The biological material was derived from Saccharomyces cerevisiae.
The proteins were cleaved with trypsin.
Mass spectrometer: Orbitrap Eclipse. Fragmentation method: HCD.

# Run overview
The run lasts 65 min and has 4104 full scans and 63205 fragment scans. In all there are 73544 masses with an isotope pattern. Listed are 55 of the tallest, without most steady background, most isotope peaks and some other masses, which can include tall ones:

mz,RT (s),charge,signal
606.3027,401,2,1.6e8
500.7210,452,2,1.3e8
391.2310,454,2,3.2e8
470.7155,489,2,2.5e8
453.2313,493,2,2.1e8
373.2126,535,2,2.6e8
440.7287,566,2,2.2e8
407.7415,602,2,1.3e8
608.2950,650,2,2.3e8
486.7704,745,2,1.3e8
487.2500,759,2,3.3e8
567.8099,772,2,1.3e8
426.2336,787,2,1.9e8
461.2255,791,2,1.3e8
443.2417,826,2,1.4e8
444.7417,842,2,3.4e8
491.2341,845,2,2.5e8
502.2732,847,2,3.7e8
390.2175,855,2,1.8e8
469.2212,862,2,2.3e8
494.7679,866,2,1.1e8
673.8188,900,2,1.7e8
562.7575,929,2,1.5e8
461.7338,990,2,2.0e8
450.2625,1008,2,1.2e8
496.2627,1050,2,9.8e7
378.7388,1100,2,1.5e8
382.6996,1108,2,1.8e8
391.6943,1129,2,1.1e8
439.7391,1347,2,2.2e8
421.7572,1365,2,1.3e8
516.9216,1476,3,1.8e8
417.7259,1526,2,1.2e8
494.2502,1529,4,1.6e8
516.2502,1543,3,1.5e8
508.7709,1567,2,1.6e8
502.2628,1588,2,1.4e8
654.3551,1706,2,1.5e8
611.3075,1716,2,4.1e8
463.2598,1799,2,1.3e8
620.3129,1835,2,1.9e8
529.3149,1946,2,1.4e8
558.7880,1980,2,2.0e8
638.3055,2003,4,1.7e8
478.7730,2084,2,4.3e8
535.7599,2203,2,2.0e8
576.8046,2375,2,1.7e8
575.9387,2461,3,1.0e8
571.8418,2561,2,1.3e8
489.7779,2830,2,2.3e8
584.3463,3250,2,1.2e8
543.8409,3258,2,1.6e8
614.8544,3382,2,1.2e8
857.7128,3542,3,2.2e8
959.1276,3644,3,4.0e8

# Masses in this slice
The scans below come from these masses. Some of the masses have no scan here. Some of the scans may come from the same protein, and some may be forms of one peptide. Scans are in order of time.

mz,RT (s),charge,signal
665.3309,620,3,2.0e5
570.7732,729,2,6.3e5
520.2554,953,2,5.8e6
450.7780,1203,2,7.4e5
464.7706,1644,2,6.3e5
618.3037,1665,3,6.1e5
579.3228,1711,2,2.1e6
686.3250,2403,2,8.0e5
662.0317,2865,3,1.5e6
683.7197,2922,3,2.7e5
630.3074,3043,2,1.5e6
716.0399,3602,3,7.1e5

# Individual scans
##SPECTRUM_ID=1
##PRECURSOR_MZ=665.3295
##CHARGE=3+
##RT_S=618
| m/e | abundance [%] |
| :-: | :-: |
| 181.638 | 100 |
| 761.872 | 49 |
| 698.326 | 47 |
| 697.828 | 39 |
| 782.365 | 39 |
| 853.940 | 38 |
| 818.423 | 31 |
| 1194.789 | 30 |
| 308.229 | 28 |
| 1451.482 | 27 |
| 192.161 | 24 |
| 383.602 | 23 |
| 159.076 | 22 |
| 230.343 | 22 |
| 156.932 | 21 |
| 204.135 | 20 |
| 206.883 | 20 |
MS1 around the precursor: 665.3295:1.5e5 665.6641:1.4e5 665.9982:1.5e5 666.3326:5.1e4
Peak assignments: 204.135 (y2), 782.365 (y7), 697.828 (y12++), 761.872 (y13++), 818.423 (y14++), 853.940 (y15++), 159.076 (b2), 698.326 (y12++ iso1)
First choice: ASEALKPDSQK[Carbamidomethyl]SYAEQGK
Certainty: 0.35
Alternative assignments: something else, 0.65

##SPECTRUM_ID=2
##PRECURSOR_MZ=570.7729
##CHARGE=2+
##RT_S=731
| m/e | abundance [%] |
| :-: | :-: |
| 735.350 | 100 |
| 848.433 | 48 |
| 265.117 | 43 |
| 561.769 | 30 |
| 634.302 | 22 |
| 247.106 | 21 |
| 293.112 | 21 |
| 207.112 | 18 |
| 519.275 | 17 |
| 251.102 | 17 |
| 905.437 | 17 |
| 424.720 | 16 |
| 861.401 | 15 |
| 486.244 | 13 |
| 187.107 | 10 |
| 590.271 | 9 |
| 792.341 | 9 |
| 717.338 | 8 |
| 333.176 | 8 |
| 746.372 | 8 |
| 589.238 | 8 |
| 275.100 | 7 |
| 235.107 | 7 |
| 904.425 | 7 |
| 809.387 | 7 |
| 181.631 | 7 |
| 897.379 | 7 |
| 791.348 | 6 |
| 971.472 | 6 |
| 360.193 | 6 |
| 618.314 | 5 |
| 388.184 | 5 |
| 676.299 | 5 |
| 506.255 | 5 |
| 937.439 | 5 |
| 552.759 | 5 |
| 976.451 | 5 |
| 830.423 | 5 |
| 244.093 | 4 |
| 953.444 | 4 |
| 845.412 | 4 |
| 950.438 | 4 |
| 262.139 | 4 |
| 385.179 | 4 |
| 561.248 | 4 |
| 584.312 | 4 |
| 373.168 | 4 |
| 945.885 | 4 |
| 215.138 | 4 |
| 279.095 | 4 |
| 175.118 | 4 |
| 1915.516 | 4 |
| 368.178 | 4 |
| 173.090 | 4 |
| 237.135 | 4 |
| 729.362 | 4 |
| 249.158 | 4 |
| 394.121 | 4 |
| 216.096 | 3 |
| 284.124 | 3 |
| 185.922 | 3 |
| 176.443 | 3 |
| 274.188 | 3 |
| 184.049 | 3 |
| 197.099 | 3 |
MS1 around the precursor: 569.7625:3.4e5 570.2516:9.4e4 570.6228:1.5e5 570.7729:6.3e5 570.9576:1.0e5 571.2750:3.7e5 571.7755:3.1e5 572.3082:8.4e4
Peak assignments: 262.139 (y2), 333.176 (y3), 519.275 (y4), 634.302 (y5), 735.350 (y6), 368.178 (y6++), 848.433 (y7), 424.720 (y7++), 506.255 (y8++), 293.112 (b2), 717.338 (y6-H2O), 830.423 (y7-H2O), 275.100 (b2-H2O), 388.184 (b3-H2O), 791.348 (b6-NH3), 861.401 (b7-H2O), 265.117 (a2), 561.769 (p-H2O++), 215.138 (internal IT), 373.168 (internal DK[Carboxymethyl]A)
First choice: EYITDK[Carboxymethyl]ADK
Certainty: 0.75
Alternative assignments: something else, 0.25

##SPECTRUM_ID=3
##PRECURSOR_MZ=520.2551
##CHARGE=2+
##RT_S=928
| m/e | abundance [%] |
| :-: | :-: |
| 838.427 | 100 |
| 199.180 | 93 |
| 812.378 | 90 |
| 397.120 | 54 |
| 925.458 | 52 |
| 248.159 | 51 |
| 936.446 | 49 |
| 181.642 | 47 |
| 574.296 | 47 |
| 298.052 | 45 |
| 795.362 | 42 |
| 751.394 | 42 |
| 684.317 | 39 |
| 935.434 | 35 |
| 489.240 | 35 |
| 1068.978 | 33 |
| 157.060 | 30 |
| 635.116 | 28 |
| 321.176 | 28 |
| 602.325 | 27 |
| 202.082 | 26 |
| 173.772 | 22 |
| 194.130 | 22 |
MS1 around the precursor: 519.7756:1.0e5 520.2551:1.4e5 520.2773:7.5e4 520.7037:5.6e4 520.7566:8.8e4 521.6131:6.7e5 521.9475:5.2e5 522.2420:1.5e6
Peak assignments: 248.159 (y2), 751.394 (y6), 838.427 (y7), 925.458 (y8), 202.082 (b2)
First choice: NSSNEFLTK
Certainty: 0.99
Alternative assignments: n/a

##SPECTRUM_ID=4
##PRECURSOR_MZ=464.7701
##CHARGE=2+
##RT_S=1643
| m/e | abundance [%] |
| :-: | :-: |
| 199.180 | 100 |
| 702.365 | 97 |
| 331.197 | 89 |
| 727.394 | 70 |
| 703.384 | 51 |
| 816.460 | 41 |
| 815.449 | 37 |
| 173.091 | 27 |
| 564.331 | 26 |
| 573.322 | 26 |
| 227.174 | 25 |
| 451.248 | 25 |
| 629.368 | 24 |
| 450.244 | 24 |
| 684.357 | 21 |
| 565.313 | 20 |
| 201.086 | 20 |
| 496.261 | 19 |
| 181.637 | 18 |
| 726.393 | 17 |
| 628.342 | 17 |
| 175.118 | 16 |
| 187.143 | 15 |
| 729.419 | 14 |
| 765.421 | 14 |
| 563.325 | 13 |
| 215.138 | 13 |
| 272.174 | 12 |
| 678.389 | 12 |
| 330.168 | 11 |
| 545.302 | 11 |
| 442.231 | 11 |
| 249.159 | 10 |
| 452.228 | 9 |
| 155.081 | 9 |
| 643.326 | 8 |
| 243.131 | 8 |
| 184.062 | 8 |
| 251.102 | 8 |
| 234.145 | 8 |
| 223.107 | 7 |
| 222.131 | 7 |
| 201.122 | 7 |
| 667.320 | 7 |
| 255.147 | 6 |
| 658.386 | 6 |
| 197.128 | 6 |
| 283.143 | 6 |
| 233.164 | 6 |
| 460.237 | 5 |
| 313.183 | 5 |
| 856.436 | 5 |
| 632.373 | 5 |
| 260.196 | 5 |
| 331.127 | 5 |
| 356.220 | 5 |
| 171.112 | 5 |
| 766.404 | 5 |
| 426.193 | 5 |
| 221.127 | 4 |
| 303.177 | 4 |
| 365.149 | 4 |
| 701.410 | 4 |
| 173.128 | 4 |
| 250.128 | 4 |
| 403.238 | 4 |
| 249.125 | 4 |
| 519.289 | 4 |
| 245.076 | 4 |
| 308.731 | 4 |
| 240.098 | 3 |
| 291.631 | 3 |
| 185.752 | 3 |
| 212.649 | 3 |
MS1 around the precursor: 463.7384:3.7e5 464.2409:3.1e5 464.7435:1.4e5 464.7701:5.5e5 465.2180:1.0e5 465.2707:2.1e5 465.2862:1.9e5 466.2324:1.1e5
Peak assignments: 234.145 (y2), 331.197 (y3), 460.237 (y4), 573.322 (y5), 702.365 (y6), 815.449 (y7), 227.174 (b2), 356.220 (b3), 313.183 (y3-H2O), 442.231 (y4-H2O), 684.357 (y6-H2O), 199.180 (a2)
First choice: LLELEPSK
Certainty: 0.99
Alternative assignments: n/a

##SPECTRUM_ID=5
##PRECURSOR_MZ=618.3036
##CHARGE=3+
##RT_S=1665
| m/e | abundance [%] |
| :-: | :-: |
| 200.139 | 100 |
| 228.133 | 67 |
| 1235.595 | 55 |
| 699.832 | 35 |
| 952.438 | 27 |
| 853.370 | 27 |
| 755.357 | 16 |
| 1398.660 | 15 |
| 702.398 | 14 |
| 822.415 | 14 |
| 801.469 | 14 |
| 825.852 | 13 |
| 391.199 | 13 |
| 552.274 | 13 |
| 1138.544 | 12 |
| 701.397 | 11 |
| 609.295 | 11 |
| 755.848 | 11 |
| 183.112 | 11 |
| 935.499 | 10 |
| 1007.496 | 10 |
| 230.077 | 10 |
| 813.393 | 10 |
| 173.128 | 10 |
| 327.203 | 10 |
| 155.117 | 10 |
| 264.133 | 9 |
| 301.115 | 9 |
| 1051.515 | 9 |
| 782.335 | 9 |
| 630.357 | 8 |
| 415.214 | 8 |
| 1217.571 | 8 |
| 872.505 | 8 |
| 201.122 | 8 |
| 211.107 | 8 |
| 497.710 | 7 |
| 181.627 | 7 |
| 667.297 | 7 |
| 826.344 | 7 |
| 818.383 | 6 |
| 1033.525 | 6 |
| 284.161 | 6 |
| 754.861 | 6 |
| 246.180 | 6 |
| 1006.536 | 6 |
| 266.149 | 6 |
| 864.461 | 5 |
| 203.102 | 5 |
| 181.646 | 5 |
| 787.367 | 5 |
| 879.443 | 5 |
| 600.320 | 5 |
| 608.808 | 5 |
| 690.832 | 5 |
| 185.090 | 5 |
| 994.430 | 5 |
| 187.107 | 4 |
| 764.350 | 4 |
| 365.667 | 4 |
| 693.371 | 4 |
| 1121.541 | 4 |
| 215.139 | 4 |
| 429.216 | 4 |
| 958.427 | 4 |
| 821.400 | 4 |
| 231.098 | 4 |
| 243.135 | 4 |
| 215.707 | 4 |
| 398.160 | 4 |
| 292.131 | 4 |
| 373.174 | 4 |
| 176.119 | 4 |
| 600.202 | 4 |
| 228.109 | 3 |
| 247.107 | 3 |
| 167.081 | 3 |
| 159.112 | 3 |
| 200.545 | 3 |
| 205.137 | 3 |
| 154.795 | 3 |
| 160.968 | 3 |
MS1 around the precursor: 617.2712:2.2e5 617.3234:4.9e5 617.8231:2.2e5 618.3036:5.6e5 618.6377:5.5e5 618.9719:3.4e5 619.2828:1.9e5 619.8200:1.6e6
Peak assignments: 415.214 (y3), 552.274 (y4), 667.297 (y5), 782.335 (y6), 853.370 (y7), 952.438 (y8), 1051.515 (y9), 1138.544 (y10), 1235.595 (y11), 1398.660 (y12), 699.832 (y12++), 813.393 (y14++), 228.133 (b2), 327.203 (b3), 1217.571 (y11-H2O), 609.295 (y11-H2O++), 690.832 (y12-H2O++), 754.861 (y13-H2O++), 755.357 (y13-NH3++), 211.107 (b2-NH3), 600.320 (b5-H2O), 200.139 (a2), 187.107 (internal SV), 284.161 (internal PSV), 292.131 (internal QY), 391.199 (internal VQY)
First choice: NIVQYPSVVADDHHMK
Certainty: 0.99
Alternative assignments: n/a

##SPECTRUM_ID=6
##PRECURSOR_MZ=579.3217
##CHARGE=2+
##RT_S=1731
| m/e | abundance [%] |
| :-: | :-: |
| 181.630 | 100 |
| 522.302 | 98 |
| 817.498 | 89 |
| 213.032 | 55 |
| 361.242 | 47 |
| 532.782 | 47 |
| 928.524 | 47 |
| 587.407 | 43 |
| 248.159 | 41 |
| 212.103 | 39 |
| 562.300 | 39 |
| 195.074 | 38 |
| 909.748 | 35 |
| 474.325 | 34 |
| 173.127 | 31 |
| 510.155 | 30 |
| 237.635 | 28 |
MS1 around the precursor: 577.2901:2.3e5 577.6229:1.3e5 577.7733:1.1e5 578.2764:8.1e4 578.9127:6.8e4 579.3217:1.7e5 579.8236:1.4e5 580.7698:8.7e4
Peak assignments: 248.159 (y2), 361.242 (y3), 474.325 (y4), 587.407 (y5), 817.498 (y7), 522.302 (y9++), 212.103 (b2), 928.524 (y8-H2O), 195.074 (b2-NH3)
First choice: NPETEIIITK
Certainty: 0.99
Alternative assignments: n/a

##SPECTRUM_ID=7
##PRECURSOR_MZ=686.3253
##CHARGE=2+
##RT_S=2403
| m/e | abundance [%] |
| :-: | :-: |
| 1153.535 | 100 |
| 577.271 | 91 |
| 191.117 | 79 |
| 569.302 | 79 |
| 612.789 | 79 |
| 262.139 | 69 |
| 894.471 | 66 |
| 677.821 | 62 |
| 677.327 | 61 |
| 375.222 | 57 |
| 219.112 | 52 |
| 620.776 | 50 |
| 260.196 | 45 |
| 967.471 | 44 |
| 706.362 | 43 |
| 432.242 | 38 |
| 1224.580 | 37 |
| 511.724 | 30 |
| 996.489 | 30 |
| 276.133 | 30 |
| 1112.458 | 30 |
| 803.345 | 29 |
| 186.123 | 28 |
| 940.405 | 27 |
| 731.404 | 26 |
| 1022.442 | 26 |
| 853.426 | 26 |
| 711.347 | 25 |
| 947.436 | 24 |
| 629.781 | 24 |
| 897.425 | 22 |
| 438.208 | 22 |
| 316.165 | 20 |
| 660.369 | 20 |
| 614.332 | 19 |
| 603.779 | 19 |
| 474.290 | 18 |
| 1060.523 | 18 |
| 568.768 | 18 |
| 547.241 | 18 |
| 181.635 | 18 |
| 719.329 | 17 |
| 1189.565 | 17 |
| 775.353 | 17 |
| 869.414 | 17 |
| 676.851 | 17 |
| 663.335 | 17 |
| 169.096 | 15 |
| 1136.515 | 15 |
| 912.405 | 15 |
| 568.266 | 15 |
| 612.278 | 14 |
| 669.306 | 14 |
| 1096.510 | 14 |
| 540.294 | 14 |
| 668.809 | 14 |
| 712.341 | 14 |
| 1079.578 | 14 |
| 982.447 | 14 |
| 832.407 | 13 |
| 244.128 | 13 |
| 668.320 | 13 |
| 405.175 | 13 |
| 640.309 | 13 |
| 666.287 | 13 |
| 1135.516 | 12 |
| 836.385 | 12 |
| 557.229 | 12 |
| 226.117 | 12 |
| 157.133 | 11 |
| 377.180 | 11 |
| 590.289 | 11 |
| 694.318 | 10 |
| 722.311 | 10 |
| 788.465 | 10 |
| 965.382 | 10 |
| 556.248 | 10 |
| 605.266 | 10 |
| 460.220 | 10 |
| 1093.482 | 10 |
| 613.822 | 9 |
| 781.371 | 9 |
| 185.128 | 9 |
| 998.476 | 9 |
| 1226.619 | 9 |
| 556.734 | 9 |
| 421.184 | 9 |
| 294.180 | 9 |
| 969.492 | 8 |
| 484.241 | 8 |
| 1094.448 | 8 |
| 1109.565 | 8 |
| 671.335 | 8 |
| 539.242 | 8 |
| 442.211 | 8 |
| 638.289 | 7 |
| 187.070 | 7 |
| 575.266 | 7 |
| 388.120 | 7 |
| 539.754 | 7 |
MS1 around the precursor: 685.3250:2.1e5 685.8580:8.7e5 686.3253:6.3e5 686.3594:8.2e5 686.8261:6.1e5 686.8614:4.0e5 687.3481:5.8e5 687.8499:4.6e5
Peak assignments: 260.196 (y2), 375.222 (y3), 432.242 (y4), 569.302 (y5), 706.362 (y6), 853.426 (y7), 967.471 (y8), 484.241 (y8++), 1096.510 (y9), 1153.535 (y10), 577.271 (y10++), 1224.580 (y11), 612.789 (y11++), 219.112 (b2), 276.133 (b3), 405.175 (b4), 666.287 (b6), 803.345 (b7), 940.405 (b8), 1112.458 (b10), 556.734 (b10++), 620.776 (b11++), 539.754 (y9-H2O++), 1135.516 (y10-H2O), 1136.515 (y10-NH3), 568.266 (y10-H2O++), 603.779 (y11-H2O++), 1094.448 (b10-H2O), 191.117 (a2), 377.180 (a4), 638.289 (a6), 775.353 (a7), 912.405 (a8), 187.070 (internal GE), 244.128 (internal DK), 438.208 (internal HGDK), 568.768 (y10-H2O++ iso1)
First choice: FAGENFHHGDKL
Certainty: 0.99
Alternative assignments: n/a

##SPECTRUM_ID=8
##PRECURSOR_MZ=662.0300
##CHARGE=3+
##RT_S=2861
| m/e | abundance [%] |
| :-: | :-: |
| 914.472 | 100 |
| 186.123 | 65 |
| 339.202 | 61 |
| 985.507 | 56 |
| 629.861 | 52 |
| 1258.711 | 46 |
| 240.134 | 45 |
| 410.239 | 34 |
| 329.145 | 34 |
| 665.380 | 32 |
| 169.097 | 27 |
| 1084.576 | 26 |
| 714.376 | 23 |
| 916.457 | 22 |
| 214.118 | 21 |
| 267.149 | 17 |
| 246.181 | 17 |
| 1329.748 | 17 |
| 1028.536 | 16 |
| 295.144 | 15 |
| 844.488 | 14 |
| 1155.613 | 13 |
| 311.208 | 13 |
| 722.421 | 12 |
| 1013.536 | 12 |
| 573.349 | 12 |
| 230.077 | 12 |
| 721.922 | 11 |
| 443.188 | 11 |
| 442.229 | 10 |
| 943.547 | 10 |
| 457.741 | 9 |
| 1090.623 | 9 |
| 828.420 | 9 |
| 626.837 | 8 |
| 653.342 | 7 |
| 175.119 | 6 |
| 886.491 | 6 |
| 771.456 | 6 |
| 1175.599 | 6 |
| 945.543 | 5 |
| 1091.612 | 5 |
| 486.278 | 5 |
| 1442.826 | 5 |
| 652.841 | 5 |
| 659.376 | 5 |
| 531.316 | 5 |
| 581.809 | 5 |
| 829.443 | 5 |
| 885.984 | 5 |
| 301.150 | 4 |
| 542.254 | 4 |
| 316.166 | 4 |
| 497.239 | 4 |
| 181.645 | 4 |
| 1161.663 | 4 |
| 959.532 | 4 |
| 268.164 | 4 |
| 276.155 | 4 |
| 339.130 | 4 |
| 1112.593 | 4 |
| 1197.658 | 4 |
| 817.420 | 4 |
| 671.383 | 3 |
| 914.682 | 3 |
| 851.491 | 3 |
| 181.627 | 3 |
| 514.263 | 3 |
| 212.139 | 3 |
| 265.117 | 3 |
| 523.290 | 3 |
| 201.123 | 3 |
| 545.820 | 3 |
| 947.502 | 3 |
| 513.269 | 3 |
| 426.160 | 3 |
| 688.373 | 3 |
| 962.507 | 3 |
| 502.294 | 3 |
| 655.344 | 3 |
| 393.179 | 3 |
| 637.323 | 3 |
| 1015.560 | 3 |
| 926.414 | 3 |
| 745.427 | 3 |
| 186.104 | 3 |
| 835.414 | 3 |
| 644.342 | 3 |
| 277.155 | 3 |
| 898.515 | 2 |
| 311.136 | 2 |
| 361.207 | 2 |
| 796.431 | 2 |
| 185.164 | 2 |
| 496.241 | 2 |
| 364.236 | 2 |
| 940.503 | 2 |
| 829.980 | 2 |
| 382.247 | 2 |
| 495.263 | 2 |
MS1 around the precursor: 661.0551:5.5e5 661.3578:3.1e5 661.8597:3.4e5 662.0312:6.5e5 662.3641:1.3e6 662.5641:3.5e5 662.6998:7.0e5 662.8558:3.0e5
Peak assignments: 246.181 (y2), 361.207 (y3), 659.376 (y6), 844.488 (y7), 943.547 (y8), 1090.623 (y9), 545.820 (y9++), 1161.663 (y10), 1258.711 (y11), 629.861 (y11++), 1329.748 (y12), 665.380 (y12++), 1442.826 (y13), 721.922 (y13++), 771.456 (y14++), 885.984 (y16++), 214.118 (b2), 443.188 (b4), 542.254 (b5), 655.344 (b6), 311.136 (b3-NH3), 426.160 (b4-NH3), 637.323 (b6-H2O), 186.123 (a2), 514.263 (a5), 240.134 (internal APA), 316.166 (internal PAF), 329.145 (internal VND), 442.229 (internal NDVI), 671.383 (internal PAFVK[Carbamidomethyl]A), 722.421 (y13++ iso1), 886.491 (y16++ iso1)
First choice: NVNDVIAPAFVK[Carbamidomethyl]ANIDVK
Certainty: 0.75
Alternative assignments: something else, 0.25

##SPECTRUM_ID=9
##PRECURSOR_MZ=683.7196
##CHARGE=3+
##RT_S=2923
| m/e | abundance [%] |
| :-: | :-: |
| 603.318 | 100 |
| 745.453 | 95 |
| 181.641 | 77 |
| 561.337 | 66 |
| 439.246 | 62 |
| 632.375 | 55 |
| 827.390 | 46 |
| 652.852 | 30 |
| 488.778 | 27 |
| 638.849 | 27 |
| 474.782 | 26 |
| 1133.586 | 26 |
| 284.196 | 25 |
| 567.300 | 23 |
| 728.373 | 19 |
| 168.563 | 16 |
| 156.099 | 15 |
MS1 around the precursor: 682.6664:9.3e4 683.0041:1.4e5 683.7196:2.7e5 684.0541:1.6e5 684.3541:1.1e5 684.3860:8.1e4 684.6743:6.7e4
Peak assignments: 561.337 (y5), 632.375 (y6), 745.453 (y7), 439.246 (b8++), 488.778 (b9++), 603.318 (b11++), 652.852 (b12++), 284.196 (internal VIA)
First choice: GVLHAVK[Carboxymethyl]NVNDVIAPAFVK
Certainty: 0.35
Alternative assignments: something else, 0.65

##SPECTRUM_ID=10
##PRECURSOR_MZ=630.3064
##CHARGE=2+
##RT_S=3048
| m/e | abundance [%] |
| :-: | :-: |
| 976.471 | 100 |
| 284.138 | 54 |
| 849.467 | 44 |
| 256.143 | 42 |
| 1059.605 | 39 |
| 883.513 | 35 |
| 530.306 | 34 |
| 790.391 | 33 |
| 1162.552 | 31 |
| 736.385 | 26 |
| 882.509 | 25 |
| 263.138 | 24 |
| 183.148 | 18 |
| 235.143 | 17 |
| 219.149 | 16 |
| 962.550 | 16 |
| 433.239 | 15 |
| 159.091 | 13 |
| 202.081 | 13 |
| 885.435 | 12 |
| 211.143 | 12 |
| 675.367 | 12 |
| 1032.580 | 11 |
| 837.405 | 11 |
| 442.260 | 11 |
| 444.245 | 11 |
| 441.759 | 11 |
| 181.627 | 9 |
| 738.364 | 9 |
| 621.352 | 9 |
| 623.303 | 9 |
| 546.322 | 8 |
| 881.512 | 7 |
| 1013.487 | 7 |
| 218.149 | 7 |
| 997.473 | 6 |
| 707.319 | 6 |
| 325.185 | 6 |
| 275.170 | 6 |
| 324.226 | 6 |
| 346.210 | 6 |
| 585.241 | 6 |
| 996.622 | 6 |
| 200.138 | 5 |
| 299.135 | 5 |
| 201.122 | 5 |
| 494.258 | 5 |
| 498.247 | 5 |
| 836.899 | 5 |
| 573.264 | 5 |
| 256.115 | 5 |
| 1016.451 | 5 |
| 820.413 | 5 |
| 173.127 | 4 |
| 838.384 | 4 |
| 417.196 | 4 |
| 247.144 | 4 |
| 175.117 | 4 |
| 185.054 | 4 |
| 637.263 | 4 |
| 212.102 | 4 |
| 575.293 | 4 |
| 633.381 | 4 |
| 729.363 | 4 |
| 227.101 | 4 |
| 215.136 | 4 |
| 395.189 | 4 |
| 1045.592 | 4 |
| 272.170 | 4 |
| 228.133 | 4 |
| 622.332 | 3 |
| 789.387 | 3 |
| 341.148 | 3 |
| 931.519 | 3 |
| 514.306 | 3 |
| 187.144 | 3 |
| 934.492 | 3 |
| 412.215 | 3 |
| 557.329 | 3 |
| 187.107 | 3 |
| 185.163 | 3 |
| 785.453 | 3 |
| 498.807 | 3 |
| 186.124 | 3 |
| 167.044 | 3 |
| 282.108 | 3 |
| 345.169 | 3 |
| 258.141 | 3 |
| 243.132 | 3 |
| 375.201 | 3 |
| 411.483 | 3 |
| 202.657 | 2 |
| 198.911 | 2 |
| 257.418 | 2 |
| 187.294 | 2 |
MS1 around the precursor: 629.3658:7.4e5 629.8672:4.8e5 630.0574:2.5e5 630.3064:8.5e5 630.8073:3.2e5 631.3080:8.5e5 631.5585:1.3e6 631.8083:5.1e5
Peak assignments: 218.149 (y2), 275.170 (y3), 346.210 (y4), 433.239 (y5), 546.322 (y6), 675.367 (y7), 790.391 (y8), 976.471 (y9), 1162.552 (y10), 284.138 (b2), 585.241 (b4), 200.138 (y2-H2O), 201.122 (y2-NH3), 258.141 (y3-NH3), 573.264 (y10-NH3++), 256.143 (a2), 159.091 (imm(W))
First choice: PWWDEISAGAK
Certainty: 0.99
Alternative assignments: n/a

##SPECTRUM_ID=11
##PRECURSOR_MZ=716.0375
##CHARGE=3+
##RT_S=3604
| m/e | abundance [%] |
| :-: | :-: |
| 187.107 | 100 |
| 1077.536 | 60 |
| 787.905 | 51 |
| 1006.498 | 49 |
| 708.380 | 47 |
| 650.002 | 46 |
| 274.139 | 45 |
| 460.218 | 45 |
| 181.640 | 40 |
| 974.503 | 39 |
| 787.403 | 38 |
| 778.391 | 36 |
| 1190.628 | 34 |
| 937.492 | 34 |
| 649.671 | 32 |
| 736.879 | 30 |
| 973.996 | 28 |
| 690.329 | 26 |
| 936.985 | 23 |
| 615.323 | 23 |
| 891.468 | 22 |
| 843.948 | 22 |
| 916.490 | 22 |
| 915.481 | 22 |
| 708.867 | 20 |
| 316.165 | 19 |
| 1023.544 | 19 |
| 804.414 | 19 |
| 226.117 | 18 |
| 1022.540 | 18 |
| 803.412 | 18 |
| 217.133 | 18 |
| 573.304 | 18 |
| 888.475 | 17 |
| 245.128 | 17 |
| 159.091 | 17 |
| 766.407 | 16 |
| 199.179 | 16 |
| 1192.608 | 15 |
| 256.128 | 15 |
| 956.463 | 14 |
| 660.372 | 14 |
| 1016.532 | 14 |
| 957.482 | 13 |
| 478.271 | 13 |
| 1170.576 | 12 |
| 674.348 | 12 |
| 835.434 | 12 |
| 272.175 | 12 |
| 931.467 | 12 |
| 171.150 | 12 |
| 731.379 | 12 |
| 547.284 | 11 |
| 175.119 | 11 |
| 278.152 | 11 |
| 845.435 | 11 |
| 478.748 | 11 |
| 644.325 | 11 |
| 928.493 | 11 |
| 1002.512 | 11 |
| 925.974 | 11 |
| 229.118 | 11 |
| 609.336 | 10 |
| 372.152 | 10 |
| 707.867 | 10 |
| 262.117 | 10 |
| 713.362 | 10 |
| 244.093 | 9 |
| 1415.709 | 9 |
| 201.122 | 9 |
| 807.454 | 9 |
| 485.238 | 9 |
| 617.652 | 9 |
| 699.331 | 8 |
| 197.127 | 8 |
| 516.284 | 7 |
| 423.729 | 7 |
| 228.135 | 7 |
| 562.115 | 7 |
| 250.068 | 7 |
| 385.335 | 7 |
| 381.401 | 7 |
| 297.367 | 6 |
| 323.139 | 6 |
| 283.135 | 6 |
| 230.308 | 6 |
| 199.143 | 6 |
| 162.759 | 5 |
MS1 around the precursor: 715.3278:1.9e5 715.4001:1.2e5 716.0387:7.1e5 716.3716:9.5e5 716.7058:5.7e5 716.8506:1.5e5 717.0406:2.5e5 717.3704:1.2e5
Peak assignments: 278.152 (y2), 478.271 (y4), 615.323 (y5), 778.391 (y6), 891.468 (y7), 1006.498 (y8), 1077.536 (y9), 1190.628 (y10), 1415.709 (y12), 708.380 (y12++), 736.879 (y13++), 787.403 (y14++), 843.948 (y15++), 936.985 (y16++), 274.139 (b2), 460.218 (b3), 573.304 (b4), 674.348 (b5), 731.379 (b6), 478.748 (b8++), 766.407 (b13++), 835.434 (y15-NH3++), 256.128 (b2-H2O), 713.362 (b6-H2O), 925.974 (b16-H2O++), 159.091 (imm(W)), 787.905 (y14++ iso1), 937.492 (y16++ iso1)
First choice: SK[Carboxymethyl]WLTGPQLADLYHSLMK
Certainty: 0.70
Alternative assignments: something else, 0.30

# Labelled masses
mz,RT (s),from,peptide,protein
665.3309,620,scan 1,ASEALKPDSQK[Carbamidomethyl]SYAEQGK (only a guess),"HSP12, if the peptide is right"
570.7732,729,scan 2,EYITDK[Carboxymethyl]ADK (uncertain),"HSP12, if the peptide is right"
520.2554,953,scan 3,NSSNEFLTK,RCK2
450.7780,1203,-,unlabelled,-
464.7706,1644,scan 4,LLELEPSK,RCK2
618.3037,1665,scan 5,NIVQYPSVVADDHHMK,RCK2
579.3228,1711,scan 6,NPETEIIITK,TIF5
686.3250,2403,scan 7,FAGENFHHGDKL,ENO1
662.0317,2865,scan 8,NVNDVIAPAFVK[Carbamidomethyl]ANIDVK (uncertain),"ENO1, if the peptide is right"
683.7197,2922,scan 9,GVLHAVK[Carboxymethyl]NVNDVIAPAFVK (only a guess),"ENO1, if the peptide is right"
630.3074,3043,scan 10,PWWDEISAGAK,RCK2
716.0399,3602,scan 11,SK[Carboxymethyl]WLTGPQLADLYHSLMK (uncertain),"ENO1, if the peptide is right"

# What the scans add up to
- Scans 3, 4, 5 and 10: 4 peptides of Serine/threonine-protein kinase RCK2 (RCK2, P38623). These scans cover residues 55-70, 185-193, 442-452 and 458-465 of its 610 residues.